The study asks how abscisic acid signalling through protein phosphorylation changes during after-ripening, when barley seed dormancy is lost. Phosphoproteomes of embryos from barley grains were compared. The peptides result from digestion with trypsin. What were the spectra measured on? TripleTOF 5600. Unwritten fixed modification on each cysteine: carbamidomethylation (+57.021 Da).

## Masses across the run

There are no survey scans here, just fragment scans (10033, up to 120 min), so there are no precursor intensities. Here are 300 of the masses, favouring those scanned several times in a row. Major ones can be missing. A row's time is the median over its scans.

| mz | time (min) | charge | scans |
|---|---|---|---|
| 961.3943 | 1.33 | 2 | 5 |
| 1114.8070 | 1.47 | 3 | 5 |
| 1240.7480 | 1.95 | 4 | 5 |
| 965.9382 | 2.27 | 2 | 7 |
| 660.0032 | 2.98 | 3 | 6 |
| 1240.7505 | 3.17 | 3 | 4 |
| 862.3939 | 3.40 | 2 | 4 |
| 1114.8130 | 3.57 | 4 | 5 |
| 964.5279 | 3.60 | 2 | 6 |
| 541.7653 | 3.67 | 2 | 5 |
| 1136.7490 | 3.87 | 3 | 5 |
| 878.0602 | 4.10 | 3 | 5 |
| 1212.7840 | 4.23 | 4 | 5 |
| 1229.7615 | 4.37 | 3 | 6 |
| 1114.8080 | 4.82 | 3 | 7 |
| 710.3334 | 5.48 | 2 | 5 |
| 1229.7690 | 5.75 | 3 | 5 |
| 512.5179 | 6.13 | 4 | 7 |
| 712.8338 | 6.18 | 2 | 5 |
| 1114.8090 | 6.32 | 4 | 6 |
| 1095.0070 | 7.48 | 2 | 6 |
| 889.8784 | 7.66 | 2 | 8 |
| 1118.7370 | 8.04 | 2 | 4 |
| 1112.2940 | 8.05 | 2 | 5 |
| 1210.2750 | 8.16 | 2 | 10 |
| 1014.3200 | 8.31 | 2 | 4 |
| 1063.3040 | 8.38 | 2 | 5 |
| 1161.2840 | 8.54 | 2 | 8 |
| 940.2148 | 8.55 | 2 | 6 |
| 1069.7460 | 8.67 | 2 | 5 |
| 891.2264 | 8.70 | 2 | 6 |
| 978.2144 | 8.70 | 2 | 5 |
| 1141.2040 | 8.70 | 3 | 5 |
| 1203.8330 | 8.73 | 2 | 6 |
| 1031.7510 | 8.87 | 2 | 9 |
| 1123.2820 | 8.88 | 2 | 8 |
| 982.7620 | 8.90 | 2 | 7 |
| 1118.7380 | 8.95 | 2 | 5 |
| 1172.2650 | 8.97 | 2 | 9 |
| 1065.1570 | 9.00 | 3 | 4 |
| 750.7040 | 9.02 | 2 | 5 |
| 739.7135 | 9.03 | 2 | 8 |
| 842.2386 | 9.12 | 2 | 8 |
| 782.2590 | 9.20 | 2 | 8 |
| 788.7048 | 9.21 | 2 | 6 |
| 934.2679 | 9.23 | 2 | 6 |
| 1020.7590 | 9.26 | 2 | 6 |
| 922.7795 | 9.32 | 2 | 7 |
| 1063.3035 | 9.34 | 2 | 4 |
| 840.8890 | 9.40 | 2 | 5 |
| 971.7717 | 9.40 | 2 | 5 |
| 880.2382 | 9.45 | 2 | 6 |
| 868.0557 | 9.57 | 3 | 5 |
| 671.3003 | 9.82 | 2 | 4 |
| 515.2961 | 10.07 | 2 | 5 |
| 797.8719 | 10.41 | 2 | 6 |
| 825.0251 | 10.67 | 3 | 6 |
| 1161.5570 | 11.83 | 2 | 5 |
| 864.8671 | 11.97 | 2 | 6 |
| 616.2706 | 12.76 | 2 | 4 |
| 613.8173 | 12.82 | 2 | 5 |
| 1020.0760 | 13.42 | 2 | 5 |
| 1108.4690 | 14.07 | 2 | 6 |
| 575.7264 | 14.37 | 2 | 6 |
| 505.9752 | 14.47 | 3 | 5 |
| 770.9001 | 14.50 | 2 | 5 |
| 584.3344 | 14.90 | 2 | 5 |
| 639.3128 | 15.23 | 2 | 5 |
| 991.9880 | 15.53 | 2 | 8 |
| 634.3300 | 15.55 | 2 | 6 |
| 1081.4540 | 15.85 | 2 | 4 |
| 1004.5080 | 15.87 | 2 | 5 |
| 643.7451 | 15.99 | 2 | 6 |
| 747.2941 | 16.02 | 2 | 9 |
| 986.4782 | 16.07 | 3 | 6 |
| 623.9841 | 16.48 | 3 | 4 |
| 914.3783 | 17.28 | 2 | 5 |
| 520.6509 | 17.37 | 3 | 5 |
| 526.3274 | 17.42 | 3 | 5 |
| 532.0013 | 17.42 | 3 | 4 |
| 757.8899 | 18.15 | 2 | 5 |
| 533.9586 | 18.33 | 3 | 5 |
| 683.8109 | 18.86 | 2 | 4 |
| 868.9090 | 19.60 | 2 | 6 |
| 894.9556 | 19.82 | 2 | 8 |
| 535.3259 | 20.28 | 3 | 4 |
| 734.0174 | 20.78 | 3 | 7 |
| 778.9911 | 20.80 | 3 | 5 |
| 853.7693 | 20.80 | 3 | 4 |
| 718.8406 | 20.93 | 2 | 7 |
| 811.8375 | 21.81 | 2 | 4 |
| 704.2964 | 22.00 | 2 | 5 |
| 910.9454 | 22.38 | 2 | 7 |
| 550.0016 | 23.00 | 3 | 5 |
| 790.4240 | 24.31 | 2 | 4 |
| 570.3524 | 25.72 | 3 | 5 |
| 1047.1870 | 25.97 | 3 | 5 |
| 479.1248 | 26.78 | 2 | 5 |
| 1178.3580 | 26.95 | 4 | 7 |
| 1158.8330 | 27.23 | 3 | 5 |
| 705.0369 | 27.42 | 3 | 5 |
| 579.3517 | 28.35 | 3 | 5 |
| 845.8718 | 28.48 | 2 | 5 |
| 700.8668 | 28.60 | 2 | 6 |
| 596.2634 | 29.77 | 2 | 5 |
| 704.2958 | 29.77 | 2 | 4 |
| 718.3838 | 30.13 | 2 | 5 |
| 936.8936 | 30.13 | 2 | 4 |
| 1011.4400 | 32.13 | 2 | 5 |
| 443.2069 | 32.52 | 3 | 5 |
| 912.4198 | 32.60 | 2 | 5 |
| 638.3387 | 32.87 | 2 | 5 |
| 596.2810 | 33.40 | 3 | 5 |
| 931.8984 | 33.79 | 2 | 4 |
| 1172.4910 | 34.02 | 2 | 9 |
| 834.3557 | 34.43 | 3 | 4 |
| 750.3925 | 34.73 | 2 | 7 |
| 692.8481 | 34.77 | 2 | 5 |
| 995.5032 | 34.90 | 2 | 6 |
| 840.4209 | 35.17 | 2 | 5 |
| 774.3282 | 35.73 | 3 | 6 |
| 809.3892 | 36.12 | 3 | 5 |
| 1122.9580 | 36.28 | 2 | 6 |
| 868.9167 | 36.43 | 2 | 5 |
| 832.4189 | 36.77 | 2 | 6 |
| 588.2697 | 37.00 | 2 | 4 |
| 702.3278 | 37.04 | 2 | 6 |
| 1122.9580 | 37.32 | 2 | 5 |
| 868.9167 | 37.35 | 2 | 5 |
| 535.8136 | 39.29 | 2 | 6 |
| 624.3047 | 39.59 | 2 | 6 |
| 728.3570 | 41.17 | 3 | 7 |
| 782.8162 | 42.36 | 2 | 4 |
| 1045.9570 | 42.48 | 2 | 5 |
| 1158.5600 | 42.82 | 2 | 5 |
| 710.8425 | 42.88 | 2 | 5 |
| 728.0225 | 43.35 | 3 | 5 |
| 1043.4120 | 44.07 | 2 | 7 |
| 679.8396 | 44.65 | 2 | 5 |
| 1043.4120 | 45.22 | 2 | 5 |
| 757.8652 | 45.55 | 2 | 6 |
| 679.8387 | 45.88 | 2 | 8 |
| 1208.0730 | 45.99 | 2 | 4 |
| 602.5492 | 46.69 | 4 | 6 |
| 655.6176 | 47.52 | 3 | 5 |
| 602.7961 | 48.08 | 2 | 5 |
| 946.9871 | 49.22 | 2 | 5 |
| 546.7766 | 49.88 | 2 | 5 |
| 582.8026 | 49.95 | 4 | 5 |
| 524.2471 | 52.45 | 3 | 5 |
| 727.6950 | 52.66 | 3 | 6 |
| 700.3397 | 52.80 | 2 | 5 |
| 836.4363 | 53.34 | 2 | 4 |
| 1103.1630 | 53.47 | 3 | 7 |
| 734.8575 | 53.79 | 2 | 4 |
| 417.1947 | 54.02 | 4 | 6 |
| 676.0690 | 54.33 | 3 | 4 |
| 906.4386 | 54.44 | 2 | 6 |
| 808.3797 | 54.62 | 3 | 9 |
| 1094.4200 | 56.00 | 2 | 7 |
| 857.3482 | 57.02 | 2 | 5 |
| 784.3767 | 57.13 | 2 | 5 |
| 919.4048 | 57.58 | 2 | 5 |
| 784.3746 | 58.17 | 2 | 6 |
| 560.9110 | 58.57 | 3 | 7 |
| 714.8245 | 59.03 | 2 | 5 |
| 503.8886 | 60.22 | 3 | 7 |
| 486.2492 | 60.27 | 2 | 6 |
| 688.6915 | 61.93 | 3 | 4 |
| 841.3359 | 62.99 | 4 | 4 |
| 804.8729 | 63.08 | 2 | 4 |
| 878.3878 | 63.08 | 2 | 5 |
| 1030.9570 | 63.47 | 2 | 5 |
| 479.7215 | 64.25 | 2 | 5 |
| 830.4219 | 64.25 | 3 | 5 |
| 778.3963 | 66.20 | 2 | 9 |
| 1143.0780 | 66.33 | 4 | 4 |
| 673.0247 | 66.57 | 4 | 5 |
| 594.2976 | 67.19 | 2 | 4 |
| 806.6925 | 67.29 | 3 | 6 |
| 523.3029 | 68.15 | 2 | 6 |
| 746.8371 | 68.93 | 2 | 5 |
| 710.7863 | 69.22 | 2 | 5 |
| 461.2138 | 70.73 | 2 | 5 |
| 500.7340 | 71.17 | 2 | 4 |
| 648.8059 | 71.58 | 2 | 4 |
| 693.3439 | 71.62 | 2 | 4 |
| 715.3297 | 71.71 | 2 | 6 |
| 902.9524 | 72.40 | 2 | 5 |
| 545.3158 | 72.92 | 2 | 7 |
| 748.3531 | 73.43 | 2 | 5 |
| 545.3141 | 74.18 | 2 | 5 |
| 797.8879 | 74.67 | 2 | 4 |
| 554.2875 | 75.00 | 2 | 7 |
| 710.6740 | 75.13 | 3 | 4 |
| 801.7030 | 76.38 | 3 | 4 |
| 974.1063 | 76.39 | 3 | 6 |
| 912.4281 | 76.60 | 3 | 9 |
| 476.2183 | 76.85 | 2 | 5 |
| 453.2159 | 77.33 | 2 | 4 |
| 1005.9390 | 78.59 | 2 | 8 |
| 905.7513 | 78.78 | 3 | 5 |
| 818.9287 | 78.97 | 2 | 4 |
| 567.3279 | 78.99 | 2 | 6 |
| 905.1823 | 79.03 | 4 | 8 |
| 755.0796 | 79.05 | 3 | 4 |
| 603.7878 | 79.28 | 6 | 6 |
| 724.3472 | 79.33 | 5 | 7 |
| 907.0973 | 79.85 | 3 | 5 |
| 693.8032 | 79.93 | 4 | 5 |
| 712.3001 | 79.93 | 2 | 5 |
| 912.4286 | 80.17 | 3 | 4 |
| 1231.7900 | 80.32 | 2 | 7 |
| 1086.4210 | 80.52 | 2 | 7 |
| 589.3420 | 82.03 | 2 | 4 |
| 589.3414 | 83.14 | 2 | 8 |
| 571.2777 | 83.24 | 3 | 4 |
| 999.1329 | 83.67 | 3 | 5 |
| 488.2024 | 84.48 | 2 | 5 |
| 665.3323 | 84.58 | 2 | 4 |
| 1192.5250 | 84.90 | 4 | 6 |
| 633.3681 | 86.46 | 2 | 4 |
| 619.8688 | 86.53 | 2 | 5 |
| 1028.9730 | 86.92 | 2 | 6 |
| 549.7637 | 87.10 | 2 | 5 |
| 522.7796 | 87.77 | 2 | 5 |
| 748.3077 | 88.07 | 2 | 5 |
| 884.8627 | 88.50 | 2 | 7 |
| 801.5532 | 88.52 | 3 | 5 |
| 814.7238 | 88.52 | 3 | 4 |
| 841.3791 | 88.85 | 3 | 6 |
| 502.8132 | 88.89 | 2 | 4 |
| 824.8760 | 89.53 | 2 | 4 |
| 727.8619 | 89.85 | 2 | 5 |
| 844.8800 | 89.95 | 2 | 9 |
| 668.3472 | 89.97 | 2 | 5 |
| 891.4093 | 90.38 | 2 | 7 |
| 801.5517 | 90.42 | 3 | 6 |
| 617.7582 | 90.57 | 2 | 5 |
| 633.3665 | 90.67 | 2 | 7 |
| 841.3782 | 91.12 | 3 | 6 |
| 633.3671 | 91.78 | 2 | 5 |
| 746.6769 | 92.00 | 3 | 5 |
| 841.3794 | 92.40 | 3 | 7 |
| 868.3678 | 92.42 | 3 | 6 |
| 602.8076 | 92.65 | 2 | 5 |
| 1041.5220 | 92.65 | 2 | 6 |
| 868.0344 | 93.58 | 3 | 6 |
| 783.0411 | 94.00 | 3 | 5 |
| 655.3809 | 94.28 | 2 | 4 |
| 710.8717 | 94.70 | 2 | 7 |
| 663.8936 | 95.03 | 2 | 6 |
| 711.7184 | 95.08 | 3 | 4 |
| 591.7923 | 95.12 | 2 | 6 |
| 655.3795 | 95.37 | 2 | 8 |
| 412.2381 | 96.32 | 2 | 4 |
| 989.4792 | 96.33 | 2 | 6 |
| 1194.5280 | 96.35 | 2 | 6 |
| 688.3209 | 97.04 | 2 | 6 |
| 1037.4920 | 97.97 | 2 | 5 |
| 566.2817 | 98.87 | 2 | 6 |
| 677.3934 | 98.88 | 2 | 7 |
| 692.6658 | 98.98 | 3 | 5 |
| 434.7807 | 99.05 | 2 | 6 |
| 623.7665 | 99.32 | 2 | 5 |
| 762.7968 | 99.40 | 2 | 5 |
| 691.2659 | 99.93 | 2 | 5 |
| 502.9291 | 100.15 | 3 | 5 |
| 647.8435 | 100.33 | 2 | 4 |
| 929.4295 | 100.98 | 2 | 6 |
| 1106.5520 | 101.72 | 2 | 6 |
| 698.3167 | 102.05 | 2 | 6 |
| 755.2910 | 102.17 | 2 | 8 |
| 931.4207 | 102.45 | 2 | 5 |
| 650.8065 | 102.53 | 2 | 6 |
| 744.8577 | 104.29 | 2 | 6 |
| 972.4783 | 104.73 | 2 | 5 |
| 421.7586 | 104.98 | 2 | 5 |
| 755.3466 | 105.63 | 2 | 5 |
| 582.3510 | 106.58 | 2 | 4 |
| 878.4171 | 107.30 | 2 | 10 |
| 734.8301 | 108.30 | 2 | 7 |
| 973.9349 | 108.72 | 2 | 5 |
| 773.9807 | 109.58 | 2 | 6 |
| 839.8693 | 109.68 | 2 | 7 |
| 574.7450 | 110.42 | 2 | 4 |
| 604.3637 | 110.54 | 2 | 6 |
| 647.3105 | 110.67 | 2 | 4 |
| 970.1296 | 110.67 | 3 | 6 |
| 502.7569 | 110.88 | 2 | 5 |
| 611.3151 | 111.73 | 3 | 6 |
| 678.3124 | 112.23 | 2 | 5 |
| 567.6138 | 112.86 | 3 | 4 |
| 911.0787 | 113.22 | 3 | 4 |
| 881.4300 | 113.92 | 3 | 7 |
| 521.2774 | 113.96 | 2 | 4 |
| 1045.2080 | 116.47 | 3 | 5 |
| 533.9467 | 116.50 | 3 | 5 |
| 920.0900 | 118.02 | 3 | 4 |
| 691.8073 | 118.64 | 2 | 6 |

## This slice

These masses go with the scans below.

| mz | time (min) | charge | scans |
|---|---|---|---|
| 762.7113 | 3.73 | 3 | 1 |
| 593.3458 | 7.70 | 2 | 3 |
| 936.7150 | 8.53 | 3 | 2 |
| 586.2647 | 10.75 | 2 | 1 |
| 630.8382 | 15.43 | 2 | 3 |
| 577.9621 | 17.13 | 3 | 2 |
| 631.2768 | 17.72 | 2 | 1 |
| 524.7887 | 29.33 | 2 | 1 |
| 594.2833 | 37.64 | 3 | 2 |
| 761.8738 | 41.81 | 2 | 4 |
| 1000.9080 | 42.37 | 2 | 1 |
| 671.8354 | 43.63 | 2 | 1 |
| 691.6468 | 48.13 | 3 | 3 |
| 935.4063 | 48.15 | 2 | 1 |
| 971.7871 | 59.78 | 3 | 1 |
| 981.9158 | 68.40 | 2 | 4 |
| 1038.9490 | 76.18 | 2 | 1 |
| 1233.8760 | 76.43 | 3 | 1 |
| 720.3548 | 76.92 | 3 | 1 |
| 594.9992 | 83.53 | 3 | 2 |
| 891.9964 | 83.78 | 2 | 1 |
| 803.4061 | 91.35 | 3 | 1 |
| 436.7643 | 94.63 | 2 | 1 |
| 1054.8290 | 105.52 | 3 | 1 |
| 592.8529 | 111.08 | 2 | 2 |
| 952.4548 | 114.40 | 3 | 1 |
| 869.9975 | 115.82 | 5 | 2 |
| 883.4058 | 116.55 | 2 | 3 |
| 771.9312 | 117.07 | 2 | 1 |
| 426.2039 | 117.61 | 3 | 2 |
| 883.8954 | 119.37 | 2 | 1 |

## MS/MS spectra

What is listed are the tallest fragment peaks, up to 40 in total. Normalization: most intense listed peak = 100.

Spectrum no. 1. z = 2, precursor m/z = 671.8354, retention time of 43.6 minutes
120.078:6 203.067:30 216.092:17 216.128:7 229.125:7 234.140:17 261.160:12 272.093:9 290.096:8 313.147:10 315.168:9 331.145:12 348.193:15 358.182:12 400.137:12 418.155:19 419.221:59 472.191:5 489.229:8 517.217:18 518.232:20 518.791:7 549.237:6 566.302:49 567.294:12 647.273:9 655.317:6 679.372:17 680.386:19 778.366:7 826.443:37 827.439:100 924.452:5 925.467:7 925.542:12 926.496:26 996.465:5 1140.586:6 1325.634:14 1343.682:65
Peaks accounted for:
419.221	y4
566.302	y5
826.443	y7
203.067	b2
418.155	b4
517.217	b5
679.372	y6
348.193	y3
272.093	b3-H2O
647.273	b6-NH3
290.096	b3
489.229	a5
120.078	imm F
1140.586	y10
924.452	b8
Peptide candidates:
#1 SDSQVFLFANSK: 0.99

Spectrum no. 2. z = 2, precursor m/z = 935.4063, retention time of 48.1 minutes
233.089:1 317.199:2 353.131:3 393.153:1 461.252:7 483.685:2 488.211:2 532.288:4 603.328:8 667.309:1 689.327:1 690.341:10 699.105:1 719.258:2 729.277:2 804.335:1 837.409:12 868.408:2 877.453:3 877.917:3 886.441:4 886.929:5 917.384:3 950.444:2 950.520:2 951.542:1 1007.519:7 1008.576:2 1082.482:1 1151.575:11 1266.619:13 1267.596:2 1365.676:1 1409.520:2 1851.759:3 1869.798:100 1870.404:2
Peaks accounted for:
1266.619	y14
837.409	y9
1151.575	y13
690.341	y8
603.328	y7
1007.519	y11
461.252	y5
532.288	y6
317.199	y3
950.520	y10
233.089	b2-H3PO4
1082.482	b11-H3PO4
1365.676	y15
Peptide candidates:
#1 YS(ph)SSVDGSGLFSAAGSAAR: 0.60
#2 YSS(ph)SVDGSGLFSAAGSAAR: 0.25
#3 YSSS(ph)VDGSGLFSAAGSAAR: 0.15

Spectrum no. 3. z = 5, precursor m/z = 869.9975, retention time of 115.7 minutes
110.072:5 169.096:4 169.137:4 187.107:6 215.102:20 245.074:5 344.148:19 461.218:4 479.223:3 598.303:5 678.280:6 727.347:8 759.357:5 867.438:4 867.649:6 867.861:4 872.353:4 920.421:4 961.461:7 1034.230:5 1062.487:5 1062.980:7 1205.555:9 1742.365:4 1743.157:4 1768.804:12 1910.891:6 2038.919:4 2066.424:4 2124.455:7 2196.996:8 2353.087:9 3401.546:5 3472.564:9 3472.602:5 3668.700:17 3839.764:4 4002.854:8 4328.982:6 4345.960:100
Peaks accounted for: nothing assigned
Peptide candidates: unknown

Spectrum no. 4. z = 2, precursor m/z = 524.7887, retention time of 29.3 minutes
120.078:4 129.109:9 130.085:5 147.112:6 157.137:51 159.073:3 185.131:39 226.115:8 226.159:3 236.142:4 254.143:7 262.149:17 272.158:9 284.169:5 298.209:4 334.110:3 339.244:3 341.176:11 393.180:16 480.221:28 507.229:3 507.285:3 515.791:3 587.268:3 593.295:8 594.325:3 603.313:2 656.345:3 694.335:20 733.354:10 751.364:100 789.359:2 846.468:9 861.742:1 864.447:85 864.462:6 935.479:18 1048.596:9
Peaks accounted for:
751.364	y7
864.447	y8
157.137	a2
185.131	b2
480.221	y4
694.335	y6
935.479	y9
393.180	y3
733.354	y7-H2O
272.158	int. IGT
593.295	y5
147.112	y1
130.085	y1-NH3
298.209	b3
515.791	parent-H2O^2+
Peptide candidates:
#1 LAIGTLSMDK: 0.99

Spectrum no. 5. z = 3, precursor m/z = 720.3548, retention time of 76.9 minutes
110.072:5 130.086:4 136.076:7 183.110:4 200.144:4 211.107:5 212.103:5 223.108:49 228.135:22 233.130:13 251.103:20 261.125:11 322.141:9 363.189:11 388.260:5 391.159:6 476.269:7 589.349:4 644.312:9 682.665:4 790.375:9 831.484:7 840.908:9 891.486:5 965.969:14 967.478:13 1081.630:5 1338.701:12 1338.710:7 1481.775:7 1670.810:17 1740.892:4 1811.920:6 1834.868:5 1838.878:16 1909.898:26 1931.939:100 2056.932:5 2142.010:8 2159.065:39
Peaks accounted for:
1931.939	y16
2159.065	parent
228.135	b2
363.189	y3
476.269	y4
831.484	y7
136.076	imm Y
1338.710	y11
110.072	imm H
1834.868	y15
1081.630	y9
211.107	b2-NH3
682.665	y17^3+
130.086	y1-NH3
Peptide candidates:
#1 INPYMSN(deam)PCHIELILSEK: 0.40
#2 INPYMSNPCHIELILSEK picked at isotope +1: 0.35
#3 IN(deam)PYMSNPCHIELILSEK: 0.05

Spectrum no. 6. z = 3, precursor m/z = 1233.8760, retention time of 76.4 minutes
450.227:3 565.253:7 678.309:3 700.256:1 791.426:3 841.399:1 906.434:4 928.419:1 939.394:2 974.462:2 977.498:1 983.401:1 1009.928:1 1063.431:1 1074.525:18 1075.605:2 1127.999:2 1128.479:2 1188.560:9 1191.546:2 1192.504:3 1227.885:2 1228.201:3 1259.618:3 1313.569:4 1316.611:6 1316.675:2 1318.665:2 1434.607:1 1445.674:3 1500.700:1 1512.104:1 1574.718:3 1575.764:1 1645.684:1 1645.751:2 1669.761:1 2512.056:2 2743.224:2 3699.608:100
Peaks accounted for:
3699.608	parent
1074.525	y10
1188.560	y11
565.253	y5
1316.611	y13
1313.569	b27^2+
906.434	y8
1574.718	y15
1445.674	y14
1228.201	parent-NH3^3+
450.227	y4
791.426	y7
1192.504	b24^2+
1259.618	y12
1227.885	parent-H2O^3+
939.394	b10-H2O
2743.224	y27
1127.999	b23^2+
1645.751	y16
2512.056	b26
700.256	b7
1500.700	y30^2+
983.401	b20-H2O^2+
1434.607	b15
Peptide candidates:
#1 TTSS(ph)TAAGTVPHDGAFETTAAAEEGANPADLLDSTDK: 0.25
#2 TTS(ph)STAAGTVPHDGAFETTAAAEEGANPADLLDSTDK: 0.25
#3 TTSST(ph)AAGTVPHDGAFETTAAAEEGANPADLLDSTDK: 0.15
#4 TT(ph)SSTAAGTVPHDGAFETTAAAEEGANPADLLDSTDK: 0.10

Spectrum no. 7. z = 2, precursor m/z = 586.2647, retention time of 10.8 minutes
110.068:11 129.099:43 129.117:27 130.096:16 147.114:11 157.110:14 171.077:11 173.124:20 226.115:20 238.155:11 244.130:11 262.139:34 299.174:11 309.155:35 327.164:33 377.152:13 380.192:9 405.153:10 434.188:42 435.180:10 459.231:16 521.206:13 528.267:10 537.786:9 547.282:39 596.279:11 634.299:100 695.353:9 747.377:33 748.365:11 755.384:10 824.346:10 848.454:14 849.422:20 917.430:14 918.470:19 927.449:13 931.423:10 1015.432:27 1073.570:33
Peaks accounted for:
634.299	y6
434.188	y4
547.282	y5
262.139	y2
327.164	b4-H3PO4
747.377	y7
1015.432	y9
226.115	b3-H3PO4
459.231	y9-H3PO4^2+
927.449	b10-H3PO4
244.130	y2-H2O
147.114	y1
Peptide candidates:
#1 GVS(ph)TISLGDDK: 0.90
#2 GVST(ph)ISLGDDK: 0.05

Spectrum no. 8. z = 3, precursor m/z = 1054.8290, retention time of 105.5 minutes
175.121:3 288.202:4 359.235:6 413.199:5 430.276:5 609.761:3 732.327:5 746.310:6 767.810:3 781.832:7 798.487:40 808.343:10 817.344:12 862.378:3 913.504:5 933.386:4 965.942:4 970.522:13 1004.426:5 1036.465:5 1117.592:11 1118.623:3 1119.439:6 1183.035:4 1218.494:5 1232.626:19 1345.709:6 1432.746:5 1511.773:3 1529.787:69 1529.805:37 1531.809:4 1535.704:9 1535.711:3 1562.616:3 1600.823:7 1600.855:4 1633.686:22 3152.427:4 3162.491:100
Peaks accounted for:
1529.787	y15
798.487	y8
1633.686	b17
1232.626	y12
970.522	y10
817.344	b17^2+
1117.592	y11
808.343	b17-H2O^2+
1600.823	y16
781.832	b16^2+
359.235	y3
1345.709	y13
1119.439	b11
746.310	b15^2+
413.199	int. PSLD
1432.746	y14
1218.494	b12
1004.426	b10
430.276	y4
913.504	y9
933.386	b9
965.942	b20^2+
288.202	y2
1535.711	b17-H3PO4
175.121	y1
1511.773	y15-H2O
609.761	b12^2+
Peptide candidates:
#1 S(ph)PRPDSAAAADVSADAAPSLDFGDPASLAALR: 0.75
#2 SPRPDS(ph)AAAADVSADAAPSLDFGDPASLAALR: 0.25

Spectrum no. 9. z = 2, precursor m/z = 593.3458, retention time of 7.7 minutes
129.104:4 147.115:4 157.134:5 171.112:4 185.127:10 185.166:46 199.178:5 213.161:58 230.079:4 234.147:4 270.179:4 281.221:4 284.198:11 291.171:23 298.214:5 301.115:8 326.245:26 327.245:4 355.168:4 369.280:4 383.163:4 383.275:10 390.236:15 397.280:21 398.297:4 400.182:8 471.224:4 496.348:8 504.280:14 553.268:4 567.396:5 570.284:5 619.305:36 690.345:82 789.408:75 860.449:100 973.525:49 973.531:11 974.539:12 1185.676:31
Peaks accounted for:
860.449	y9
690.345	y7
789.408	y8
213.161	b2
185.166	a2
619.305	y6
326.245	b3
291.171	y3
397.280	b4
390.236	y4
504.280	y5
974.539	y10 isotope
973.531	y10
284.198	int. IAV
185.127	int. IA
496.348	b5
400.182	int. VADN
301.115	int. ADN
567.396	b6
298.214	int. LIA
157.134	int. IA-CO
230.079	int. DN
129.104	y1-H2O
147.115	y1
234.147	y2
171.112	int. AV
Peptide candidates:
#1 VLIAVADNVGSK: 0.99

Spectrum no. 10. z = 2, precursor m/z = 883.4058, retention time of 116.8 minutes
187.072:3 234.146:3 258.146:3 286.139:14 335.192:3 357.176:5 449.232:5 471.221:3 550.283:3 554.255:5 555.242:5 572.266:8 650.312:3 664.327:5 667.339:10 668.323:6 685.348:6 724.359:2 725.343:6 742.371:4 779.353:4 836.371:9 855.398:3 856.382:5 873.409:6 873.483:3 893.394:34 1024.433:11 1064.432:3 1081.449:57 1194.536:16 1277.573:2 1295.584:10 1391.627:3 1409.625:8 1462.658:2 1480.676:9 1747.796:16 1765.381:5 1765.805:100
Peaks accounted for:
1765.805	parent
1081.449	y11
893.394	y9
1194.536	y12
286.139	b3
1024.433	y10
667.339	b7-H2O
1295.584	y13
1480.676	y15
836.371	y8
1409.625	y14
572.266	b6
668.323	b7-NH3
685.348	b7
873.409	b9
725.343	b8-NH3
357.176	b4
664.327	y6
856.382	b9-NH3
554.255	b6-H2O
449.232	y4
555.242	b6-NH3
779.353	y7
742.371	b8
335.192	y3
550.283	y5
1391.627	y14-H2O
234.146	y2
1064.432	y11-NH3
471.221	b5
187.072	b2
258.146	a3
855.398	b9-H2O
1462.658	y15-H2O
1277.573	y13-H2O
724.359	b8-H2O
Peptide candidates:
#1 DAVANTLGMGGDNTNTSK: 0.99

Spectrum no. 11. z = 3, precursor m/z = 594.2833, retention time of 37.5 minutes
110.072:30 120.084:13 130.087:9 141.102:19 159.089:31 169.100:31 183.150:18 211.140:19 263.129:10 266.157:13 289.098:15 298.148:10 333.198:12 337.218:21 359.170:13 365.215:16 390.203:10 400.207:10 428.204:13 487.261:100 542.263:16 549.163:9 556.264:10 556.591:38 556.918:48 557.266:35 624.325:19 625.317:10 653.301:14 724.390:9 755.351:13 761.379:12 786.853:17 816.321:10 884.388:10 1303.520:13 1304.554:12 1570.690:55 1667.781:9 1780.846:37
Peaks accounted for:
487.261	y4
1570.690	y13
159.089	imm W
110.072	imm H
624.325	y5
211.140	b2
183.150	a2
365.215	int. PPAV
653.301	int. PPAVCQ
755.351	y6
1303.520	y10
333.198	y2
884.388	y7
1667.781	y14
130.087	y1-NH3
Peptide candidates:
#1 IPPAVCQMEMHPGWK: 0.99

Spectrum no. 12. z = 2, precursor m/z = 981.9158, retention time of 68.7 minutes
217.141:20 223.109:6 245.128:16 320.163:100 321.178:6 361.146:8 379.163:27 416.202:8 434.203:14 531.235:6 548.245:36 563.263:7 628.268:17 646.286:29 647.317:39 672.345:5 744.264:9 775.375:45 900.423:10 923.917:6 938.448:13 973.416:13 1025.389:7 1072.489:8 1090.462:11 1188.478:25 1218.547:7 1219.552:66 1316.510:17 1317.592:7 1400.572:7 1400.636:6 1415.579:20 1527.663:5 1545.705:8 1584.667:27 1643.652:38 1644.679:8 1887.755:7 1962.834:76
Peaks accounted for:
320.163	y3
1962.834	parent
1219.552	y13
775.375	y9
647.317	y7
1643.652	b16
548.245	y6
646.286	b6-H3PO4
1584.667	y16
379.163	b3
1188.478	b10
1415.579	b13
1316.510	b12
245.128	int. PF
434.203	y4
973.416	parent-NH3^2+
938.448	y10
744.264	b6
1545.705	b16-H3PO4
361.146	b3-H2O
1317.592	b13-H3PO4
1025.389	b9
1218.547	b12-H3PO4
1400.572	y14
223.109	y2
Peptide candidates:
#1 YSQPST(ph)PPSYGAVGGNPFG: 0.70
#2 YSQPS(ph)TPPSYGAVGGNPFG: 0.30

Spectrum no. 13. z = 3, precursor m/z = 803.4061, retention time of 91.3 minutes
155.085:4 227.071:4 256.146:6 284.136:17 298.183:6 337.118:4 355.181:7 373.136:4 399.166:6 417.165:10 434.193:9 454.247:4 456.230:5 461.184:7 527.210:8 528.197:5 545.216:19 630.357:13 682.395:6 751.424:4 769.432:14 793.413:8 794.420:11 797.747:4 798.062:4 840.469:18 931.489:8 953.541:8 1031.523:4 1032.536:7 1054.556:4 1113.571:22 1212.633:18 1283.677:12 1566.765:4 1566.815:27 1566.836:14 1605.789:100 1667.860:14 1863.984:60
Peaks accounted for:
1863.984	y17
1566.815	y14
1113.571	y10
545.216	b5
840.469	y8
1212.633	y11
284.136	int. PW
769.432	y7
1667.860	y15
1283.677	y12
417.165	b4
527.210	b5-H2O
953.541	y9
682.395	y6
528.197	b5-NH3
373.136	int. EDQ
751.424	y7-H2O
Peptide candidates:
#1 ATEDQPVTPWAVCIASGHSLLR: 0.99

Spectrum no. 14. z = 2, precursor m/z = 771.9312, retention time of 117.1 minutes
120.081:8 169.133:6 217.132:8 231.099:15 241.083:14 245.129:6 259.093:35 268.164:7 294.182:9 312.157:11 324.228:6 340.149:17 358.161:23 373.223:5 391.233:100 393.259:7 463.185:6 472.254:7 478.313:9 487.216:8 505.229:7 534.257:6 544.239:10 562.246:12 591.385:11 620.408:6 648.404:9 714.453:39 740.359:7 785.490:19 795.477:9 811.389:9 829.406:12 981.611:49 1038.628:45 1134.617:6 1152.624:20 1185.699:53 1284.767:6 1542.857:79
Peaks accounted for:
391.233	y3
1542.857	parent
1185.699	y11
981.611	y9
1038.628	y10
714.453	y6
259.093	b2
358.161	b3
1152.624	b11
785.490	y7
340.149	b3-H2O
231.099	a2
241.083	b2-H2O
562.246	b5
829.406	b8
591.385	int. PVAPLI
544.239	b5-H2O
811.389	b8-H2O
294.182	y2
487.216	b4-H2O
120.081	imm F
217.132	int. PF-CO
505.229	b4
740.359	b7-H2O
268.164	int. PVA
245.129	int. PF
1134.617	b11-H2O
1284.767	y12
534.257	a5
324.228	int. PLI
373.223	y3-H2O
Peptide candidates:
#1 EEVFGPVAPLIPFK: 0.99

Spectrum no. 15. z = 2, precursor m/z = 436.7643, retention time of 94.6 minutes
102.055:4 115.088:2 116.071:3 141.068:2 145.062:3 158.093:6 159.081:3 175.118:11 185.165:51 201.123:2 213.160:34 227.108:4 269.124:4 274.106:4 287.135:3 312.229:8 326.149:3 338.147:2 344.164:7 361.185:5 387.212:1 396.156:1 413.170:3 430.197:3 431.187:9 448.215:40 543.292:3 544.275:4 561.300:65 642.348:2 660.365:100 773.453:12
Peaks accounted for:
660.365	y6
561.300	y5
185.165	a2
448.215	y4
213.160	b2
773.453	y7
175.118	y1
431.187	y4-NH3
312.229	b3
158.093	y1-NH3
361.185	y3
274.106	int. SGE
102.055	imm E
544.275	y5-NH3
543.292	y5-H2O
287.135	y2-NH3
145.062	int. SG
201.123	int. IS
Peptide candidates:
#1 VLVISGER: 0.99

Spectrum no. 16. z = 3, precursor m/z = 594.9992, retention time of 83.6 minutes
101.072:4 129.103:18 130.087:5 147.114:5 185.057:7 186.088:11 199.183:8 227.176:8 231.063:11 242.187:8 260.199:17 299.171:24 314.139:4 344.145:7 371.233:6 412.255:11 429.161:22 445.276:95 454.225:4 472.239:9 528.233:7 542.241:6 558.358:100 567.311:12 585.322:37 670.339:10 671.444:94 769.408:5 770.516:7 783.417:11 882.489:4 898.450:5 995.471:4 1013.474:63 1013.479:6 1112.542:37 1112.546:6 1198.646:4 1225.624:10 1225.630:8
Peaks accounted for:
558.358	y5
445.276	y4
671.444	y6
585.322	b5
299.171	int. LGQ
429.161	int. PTDD
129.103	y1-H2O
260.199	y2
567.311	b5-H2O
783.417	b7
186.088	int. GQ
412.255	int. LLGQ
231.063	b2
472.239	b4
227.176	int. LL
1225.630	b11
242.187	y2-H2O
770.516	y7
344.145	b3
528.233	int. PTDDV
1112.546	b10
371.233	y3-NH3
1013.479	b9
147.114	y1
898.450	b8
130.087	y1-NH3
995.471	b9-H2O
101.072	imm Q
454.225	b4-H2O
Peptide candidates:
#1 DDLKLPTDDVLLGQIK: 0.99

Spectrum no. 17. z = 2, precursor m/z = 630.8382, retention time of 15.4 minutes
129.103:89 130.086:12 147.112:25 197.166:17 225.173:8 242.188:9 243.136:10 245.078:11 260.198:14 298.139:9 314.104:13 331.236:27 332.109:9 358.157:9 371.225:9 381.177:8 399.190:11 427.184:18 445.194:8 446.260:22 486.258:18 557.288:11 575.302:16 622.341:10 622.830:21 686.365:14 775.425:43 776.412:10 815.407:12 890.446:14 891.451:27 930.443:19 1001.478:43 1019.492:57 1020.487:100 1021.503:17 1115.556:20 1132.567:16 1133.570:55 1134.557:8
Peaks accounted for:
129.103	y1-H2O
1019.492	y9
775.425	y7
1001.478	b9
331.236	y3
147.112	y1
446.260	y4
1115.556	y10-NH3
930.443	b8
486.258	b4
1132.567	y10
575.302	y5
260.198	y2
686.365	b6
890.446	y8
130.086	y1-NH3
815.407	b7
245.078	int. ED
557.288	y5-H2O
242.188	b2
332.109	int. EDS
371.225	b3
445.194	int. IEDS
Peptide candidates:
#1 KIEDSIEDAIK: 0.99

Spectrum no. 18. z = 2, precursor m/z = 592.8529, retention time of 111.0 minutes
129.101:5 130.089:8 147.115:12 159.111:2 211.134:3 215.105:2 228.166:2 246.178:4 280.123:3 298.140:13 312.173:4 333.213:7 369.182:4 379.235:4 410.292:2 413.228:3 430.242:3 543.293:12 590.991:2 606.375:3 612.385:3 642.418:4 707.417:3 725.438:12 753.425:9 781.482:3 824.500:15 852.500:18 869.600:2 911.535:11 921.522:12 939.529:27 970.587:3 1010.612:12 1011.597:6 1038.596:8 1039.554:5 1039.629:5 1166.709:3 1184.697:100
Peaks accounted for:
1184.697	parent
939.529	b9
852.500	b8
824.500	a8
298.140	b3-H2O
921.522	b9-H2O
147.115	y1
543.293	b5
911.535	a9
753.425	b7
1038.596	b10
130.089	y1-NH3
333.213	y3
129.101	y1-H2O
246.178	y2
642.418	y6
369.182	b4-H2O
970.587	y9
781.482	y7-NH3
430.242	int. TTAR
215.105	b2
Peptide candidates:
#1 (ac)-ATTARPLVSVK: 0.99

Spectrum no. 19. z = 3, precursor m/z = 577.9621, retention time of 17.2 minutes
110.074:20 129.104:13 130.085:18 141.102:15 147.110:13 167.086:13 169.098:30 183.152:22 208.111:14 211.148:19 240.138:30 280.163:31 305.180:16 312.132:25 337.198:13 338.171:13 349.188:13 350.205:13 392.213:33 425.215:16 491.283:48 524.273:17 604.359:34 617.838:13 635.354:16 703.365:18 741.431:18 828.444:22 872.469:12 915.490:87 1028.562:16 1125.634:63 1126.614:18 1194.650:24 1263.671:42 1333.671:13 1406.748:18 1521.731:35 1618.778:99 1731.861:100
Peaks accounted for:
1731.861	parent
1618.778	y16
915.490	y9
1125.634	y11
491.283	y5
1521.731	y15
604.359	y6
392.213	y4
169.098	int. PA
1194.650	y12-H3PO4
828.444	y8
183.152	a2
110.074	imm H
741.431	y7
130.085	y1-NH3
1028.562	y10
425.215	int. LSSH
305.180	y3
635.354	int. PLSSHL
141.102	int. PA-CO
147.110	y1
Peptide candidates:
#1 LPAASS(ph)PLSSHLVSSAK: 0.75
#2 LPAAS(ph)SPLSSHLVSSAK: 0.20

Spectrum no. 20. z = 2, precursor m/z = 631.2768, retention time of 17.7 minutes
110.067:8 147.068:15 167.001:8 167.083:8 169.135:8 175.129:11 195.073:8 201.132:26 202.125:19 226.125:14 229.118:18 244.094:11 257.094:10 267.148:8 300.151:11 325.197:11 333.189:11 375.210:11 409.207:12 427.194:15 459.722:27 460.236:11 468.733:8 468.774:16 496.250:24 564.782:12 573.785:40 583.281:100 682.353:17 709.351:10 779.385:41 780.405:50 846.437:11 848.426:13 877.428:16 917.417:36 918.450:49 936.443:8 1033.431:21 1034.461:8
Peaks accounted for:
583.281	y5
496.250	y4
1033.431	y9
229.118	b2
682.353	y6
848.426	y8-H3PO4
Peptide candidates:
#1 DLSS(ph)PVSSSFR: 0.95
#2 DLS(ph)SPVSSSFR: 0.05

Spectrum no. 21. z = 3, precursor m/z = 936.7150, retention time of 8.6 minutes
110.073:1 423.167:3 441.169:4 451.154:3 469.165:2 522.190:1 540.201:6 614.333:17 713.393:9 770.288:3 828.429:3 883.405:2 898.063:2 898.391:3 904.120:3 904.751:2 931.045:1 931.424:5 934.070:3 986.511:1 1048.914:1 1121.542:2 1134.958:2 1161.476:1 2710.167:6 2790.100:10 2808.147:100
Peaks accounted for:
614.333	y5
713.393	y6
540.201	b5
441.169	a4
828.429	y7
451.154	b4-H2O
770.288	b7
469.165	b4
1134.958	y19^2+
931.045	parent-NH3^3+
1161.476	b10
522.190	b5-H2O
1048.914	b19-H3PO4^2+
110.073	imm H
Peptide candidates:
#1 EDSHATEIYDDHQSNS(ph)ADVPNLDR: 0.45
#2 EDSHATEIYDDHQS(ph)NSADVPNLDR: 0.40

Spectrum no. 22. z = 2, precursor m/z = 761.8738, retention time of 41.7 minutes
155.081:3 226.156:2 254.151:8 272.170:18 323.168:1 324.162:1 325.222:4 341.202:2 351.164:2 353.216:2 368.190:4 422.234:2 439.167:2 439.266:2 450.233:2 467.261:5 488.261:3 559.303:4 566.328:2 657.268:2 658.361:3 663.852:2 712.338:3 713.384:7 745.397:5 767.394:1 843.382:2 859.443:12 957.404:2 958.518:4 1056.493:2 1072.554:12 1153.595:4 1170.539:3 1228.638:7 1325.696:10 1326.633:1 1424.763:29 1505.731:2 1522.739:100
Peaks accounted for:
1522.739	parent
272.170	y2
1072.554	y10-H3PO4
859.443	y8-H3PO4
1325.696	y13-H3PO4
254.151	b3
1228.638	y12-H3PO4
467.261	b5
745.397	y7-H3PO4
958.518	y9-H3PO4
1153.595	b12-H3PO4
559.303	y5-H3PO4
325.222	a4
368.190	int. PGVN
658.361	y6-H3PO4
488.261	y4-H3PO4
712.338	y13^2+
1170.539	y10
155.081	int. PG
957.404	y8
450.233	b5-NH3
439.266	a5
226.156	a3
353.216	b4
657.268	y5
843.382	y7
1056.493	y9
439.167	y3
566.328	b6
1326.633	y12
767.394	b8
Peptide candidates:
#1 VPGVNVNSVAFS(ph)PR: 0.99

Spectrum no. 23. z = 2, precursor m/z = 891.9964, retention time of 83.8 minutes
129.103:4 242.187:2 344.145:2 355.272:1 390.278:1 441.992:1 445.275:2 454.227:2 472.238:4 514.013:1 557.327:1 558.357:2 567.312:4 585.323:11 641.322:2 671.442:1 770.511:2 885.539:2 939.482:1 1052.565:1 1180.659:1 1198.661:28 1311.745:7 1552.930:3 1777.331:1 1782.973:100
The same neutral mass as scan 16, in a different charge state and at about the same time. Recurring here: that scan's b3, b4, b5, y4, y5, y6 and y7.
Peaks accounted for:
1782.973	parent
1198.661	y11
585.323	b5
1311.745	y12
567.312	b5-H2O
129.103	y1-H2O
472.238	b4
1552.930	y14
344.145	b3
445.275	y4
885.539	y8
242.187	y2-H2O
558.357	y5
770.511	y7
454.227	b4-H2O
671.442	y6
1180.659	y11-H2O
557.327	a5
Peptide candidates:
#1 DDLKLPTDDVLLGQIK: 0.99

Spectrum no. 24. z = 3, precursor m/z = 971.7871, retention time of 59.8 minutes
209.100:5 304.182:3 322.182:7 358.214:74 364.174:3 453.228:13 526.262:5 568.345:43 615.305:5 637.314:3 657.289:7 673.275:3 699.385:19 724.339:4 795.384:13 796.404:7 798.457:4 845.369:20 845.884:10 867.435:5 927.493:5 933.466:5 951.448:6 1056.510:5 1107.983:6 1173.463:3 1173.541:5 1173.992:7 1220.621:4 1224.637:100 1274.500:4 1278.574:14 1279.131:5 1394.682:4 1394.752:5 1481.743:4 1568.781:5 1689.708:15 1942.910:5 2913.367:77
Peaks accounted for:
1224.637	y11
358.214	y3
568.345	y5
845.369	b17^2+
699.385	y6
1689.708	b17
1278.574	b25^2+
453.228	b4
795.384	b8
322.182	b3
657.289	int. PAEEVM
951.448	b10-H3PO4
1107.983	b22^2+
209.100	b2
927.493	y8
1568.781	y15
1173.541	y23-H2O^2+
1394.752	y13
1481.743	y14
798.457	y7
724.339	b7
1274.500	b12
304.182	b3-H2O
637.314	b6
673.275	b13^2+
Peptide candidates:
#1 HALMPSSASS(ph)PQASSGLPAEEVMPIPNK: 0.75
#2 HALMPSSAS(ph)SPQASSGLPAEEVMPIPNK: 0.25

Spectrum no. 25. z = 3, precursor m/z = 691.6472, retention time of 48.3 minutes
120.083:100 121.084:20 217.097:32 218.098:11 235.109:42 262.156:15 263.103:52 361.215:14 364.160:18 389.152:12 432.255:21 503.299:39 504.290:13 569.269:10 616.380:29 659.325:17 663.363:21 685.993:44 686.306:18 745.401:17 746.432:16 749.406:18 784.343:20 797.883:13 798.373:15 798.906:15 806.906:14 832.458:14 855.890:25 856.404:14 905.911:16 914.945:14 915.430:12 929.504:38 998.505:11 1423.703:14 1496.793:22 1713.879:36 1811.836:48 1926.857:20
Peaks accounted for:
120.083	imm F
263.103	b2
235.109	a2
503.299	y5
929.504	y9
616.380	y6
1496.793	y15-H3PO4
432.255	y4
905.911	y17^2+
361.215	y3
832.458	y8
797.883	y15^2+
Peptide candidates:
#1 FDTDGDGRIS(ph)PSELAAVSR: 0.90

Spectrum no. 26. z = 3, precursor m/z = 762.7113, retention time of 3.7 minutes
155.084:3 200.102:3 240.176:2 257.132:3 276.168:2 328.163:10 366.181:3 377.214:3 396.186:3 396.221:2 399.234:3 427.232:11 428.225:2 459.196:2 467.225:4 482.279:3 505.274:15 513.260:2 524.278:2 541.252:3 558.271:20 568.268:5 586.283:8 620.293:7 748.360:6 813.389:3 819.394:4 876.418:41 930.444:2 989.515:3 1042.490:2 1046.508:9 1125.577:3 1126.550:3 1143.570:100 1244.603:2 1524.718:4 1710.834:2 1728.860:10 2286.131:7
Peaks accounted for:
1143.570	y12
876.418	y9
558.271	b5
505.274	y5
427.232	b4
1728.860	y19
328.163	b3
1046.508	y11
620.293	y6
748.360	y7
819.394	y8
989.515	y10
1126.550	y12-NH3
200.102	b2
377.214	y3
541.252	b5-NH3
813.389	b8
1125.577	y12-H2O
399.234	a4
1244.603	y13
1710.834	y19-H2O
1042.490	b11
276.168	y2
396.221	int. PGIGA
930.444	y20^2+
Peptide candidates:
#1 AQQVMPSAGTATPGIGAQDGATTR: 0.99

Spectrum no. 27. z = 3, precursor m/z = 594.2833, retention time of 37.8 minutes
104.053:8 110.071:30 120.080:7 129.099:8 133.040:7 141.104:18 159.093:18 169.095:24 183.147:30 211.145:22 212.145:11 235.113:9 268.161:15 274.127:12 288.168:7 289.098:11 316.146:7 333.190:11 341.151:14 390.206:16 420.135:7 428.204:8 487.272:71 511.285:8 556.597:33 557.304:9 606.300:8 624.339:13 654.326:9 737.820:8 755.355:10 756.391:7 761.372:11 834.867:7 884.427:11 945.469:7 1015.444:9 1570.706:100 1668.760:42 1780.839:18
The same precursor as scan 11 and at about the same time. The peaks in common include that scan's b2, y2, y4, y6 and y13.
Peaks accounted for:
1570.706	y13
487.272	y4
183.147	a2
110.071	imm H
169.095	int. PA
211.145	b2
159.093	imm W
390.206	y3
289.098	int. CQ
333.190	y2
755.355	y6
1015.444	y8
104.053	imm M
420.135	int. CQM
Peptide candidates:
#1 IPPAVCQMEMHPGWK: 0.90

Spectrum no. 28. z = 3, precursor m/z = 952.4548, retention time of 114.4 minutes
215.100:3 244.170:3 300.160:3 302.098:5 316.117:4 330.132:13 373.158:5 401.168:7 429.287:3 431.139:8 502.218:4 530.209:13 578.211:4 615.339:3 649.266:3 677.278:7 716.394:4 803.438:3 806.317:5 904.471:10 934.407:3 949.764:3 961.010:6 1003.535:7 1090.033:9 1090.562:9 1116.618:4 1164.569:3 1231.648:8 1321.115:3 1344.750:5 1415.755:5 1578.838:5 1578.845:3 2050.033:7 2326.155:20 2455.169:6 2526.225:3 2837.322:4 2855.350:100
Peaks accounted for:
2855.350	parent
2326.155	y21
330.132	b3
530.209	b5
904.471	y9
1090.033	y20^2+
431.139	int. DDAE
1231.648	y12
2050.033	y19
401.168	b4
1003.535	y10
677.278	b6
2455.169	y22
961.010	y18^2+
1578.838	y15
1415.755	y14
1344.750	y13
302.098	int. DDA
806.317	b7
1116.618	y11
716.394	y7
502.218	a5
244.170	y2
2526.225	y23
803.438	y8
429.287	y4
615.339	y6
215.100	b2
1321.115	y24^2+
Peptide candidates:
#1 VDDAEFEENEVYAIDIVTSTGEGKPK: 0.99

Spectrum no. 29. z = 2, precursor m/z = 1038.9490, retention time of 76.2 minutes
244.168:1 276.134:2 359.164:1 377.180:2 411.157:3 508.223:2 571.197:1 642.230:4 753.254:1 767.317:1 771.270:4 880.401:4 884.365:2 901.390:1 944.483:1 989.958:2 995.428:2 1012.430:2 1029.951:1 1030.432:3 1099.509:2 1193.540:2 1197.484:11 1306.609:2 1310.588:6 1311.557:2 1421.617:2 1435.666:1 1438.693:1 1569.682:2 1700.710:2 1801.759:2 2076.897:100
Peaks accounted for:
2076.897	parent
1197.484	y10
1310.588	y11
880.401	b7
771.270	y6
642.230	y5
1030.432	parent-NH3^2+
411.157	y3
377.180	b3
884.365	y7
1569.682	y13
276.134	b2
989.958	parent-H3PO4^2+
1421.617	y12-NH3
1306.609	b11
1099.509	y10-H3PO4
1012.430	y8
1193.540	b10
1700.710	y14
1801.759	y15
508.223	b4
1029.951	parent-H2O^2+
359.164	b3-H2O
901.390	y15^2+
767.317	b6
571.197	y4
753.254	y6-H2O
244.168	y2
1435.666	b12
Peptide candidates:
#1 FQTMMQLGQQIEACS(ph)PK: 0.99

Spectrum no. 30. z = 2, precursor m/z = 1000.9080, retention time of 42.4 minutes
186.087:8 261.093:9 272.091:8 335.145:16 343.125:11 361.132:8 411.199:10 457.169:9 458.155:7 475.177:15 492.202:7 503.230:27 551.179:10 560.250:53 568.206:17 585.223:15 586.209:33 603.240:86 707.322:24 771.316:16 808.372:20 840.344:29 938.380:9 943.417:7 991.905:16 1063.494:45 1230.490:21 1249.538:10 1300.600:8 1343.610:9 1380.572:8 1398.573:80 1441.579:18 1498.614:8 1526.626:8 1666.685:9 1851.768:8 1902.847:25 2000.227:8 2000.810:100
Peaks accounted for:
2000.810	parent
603.240	b6
1398.573	y14
560.250	y6
1063.494	y11
586.209	b6-NH3
840.344	b9-H3PO4
503.230	y5
707.322	y7
1230.490	y12
808.372	y8
1441.579	b14
991.905	parent-H2O^2+
771.316	b8
335.145	y3
475.177	b5
585.223	b6-H2O
343.125	b4-H2O
411.199	int. ANQP
1666.685	b17
1343.610	b14-H3PO4
457.169	b5-H2O
261.093	y2-NH3
1300.600	y14-H3PO4
1380.572	y14-H2O
272.091	b3-H2O
1498.614	b15
1526.626	y15
1851.768	b19
186.087	int. AN
361.132	b4
458.155	b5-NH3
Peptide candidates:
#1 DSSANQPAS(ph)PGTTFGPAGQM: 0.99

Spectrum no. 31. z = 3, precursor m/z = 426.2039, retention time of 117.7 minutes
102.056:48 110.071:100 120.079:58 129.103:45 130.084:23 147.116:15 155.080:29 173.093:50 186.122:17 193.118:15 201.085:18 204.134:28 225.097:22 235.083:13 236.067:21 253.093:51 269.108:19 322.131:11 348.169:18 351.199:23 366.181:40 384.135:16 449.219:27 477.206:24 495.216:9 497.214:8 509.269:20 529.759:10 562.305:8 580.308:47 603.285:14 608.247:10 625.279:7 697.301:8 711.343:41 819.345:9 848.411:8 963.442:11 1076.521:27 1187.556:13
Peaks accounted for:
110.071	imm H
120.079	imm F
253.093	int. DH
173.093	a2
102.056	imm E
580.308	y6
129.103	y1-H2O
711.343	y7
204.134	y2
1076.521	y10
351.199	y3
225.097	int. DH-CO
509.269	y5
269.108	int. HM
201.085	b2
186.122	y2-H2O
384.135	int. DHM
603.285	y11^2+
1187.556	y11-H2O
963.442	y9
529.759	y10-H2O^2+
495.216	int. ELDH
697.301	b6
848.411	y8
497.214	int. LDHM
562.305	y6-H2O
Peptide candidates:
#1 AELDHMAGTFGK: 0.99

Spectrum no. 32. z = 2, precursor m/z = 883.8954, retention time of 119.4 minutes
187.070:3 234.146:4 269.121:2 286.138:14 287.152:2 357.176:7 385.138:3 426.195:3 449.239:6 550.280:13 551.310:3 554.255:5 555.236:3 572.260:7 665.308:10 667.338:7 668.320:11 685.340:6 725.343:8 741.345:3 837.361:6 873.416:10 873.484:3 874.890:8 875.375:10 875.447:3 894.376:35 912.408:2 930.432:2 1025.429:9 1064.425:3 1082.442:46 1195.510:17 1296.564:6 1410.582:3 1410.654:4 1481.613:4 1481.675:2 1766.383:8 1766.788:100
Compared with scan 10, this peptide measures about 0.98 Da heavier. Recurring here: scan 10's b3, b4, b6, b7, b9, y2, y4 and y5. Shifted by that mass: scan 10's y6 to 665.308, y8 to 837.361, y9 to 894.376, y10 to 1025.429, y11 to 1082.442.
Peaks accounted for:
1766.788	parent
1082.442	y11
894.376	y9
1195.510	y12
286.138	b3
550.280	y5
668.320	b7-NH3
665.308	y6
873.416	b9
875.375	parent-NH3^2+
1025.429	y10
874.890	parent-H2O^2+
725.343	b8-NH3
667.338	b7-H2O
572.260	b6
357.176	b4
449.239	y4
837.361	y8
1296.564	y13
685.340	b7
554.255	b6-H2O
234.146	y2
187.070	b2
741.345	y15^2+
555.236	b6-NH3
1064.425	y11-H2O
1481.675	y15
930.432	b10
912.408	b10-H2O
Peptide candidates:
#1 DAVANTLGMGGDN(deam)TNTSK: 0.99

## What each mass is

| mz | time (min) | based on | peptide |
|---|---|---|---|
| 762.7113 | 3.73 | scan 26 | AQQVMPSAGTATPGIGAQDGATTR |
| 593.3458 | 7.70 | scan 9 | VLIAVADNVGSK |
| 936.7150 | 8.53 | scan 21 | EDSHATEIYDDHQSNS(ph)ADVPNLDR (site uncertain) |
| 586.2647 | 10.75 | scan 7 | GVS(ph)TISLGDDK (site uncertain) |
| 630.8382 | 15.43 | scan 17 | KIEDSIEDAIK |
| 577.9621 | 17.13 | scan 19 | LPAASS(ph)PLSSHLVSSAK (site uncertain) |
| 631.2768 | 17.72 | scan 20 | DLSS(ph)PVSSSFR (site uncertain) |
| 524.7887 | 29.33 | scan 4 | LAIGTLSMDK |
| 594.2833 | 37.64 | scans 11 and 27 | IPPAVCQMEMHPGWK |
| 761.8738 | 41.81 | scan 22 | VPGVNVNSVAFS(ph)PR |
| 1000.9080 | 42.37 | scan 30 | DSSANQPAS(ph)PGTTFGPAGQM |
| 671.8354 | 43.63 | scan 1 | SDSQVFLFANSK |
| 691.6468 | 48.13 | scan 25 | FDTDGDGRIS(ph)PSELAAVSR |
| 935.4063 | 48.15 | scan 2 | YS(ph)SSVDGSGLFSAAGSAAR (site uncertain) |
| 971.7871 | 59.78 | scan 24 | HALMPSSASS(ph)PQASSGLPAEEVMPIPNK (site uncertain) |
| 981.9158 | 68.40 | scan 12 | YSQPST(ph)PPSYGAVGGNPFG (site uncertain) |
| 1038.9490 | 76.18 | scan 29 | FQTMMQLGQQIEACS(ph)PK |
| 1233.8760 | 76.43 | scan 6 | TTSS(ph)TAAGTVPHDGAFETTAAAEEGANPADLLDSTDK (only a guess) |
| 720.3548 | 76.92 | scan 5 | INPYMSN(deam)PCHIELILSEK (modification uncertain) |
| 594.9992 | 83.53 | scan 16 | DDLKLPTDDVLLGQIK |
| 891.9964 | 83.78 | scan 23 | DDLKLPTDDVLLGQIK |
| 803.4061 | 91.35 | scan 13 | ATEDQPVTPWAVCIASGHSLLR |
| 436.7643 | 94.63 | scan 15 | VLVISGER |
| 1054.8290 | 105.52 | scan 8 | S(ph)PRPDSAAAADVSADAAPSLDFGDPASLAALR (site uncertain) |
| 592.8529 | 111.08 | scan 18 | (ac)-ATTARPLVSVK |
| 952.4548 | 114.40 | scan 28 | VDDAEFEENEVYAIDIVTSTGEGKPK |
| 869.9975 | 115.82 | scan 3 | not assigned |
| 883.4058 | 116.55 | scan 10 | DAVANTLGMGGDNTNTSK |
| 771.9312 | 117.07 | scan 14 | EEVFGPVAPLIPFK |
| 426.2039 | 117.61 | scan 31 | AELDHMAGTFGK |
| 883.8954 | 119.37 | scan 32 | DAVANTLGMGGDN(deam)TNTSK |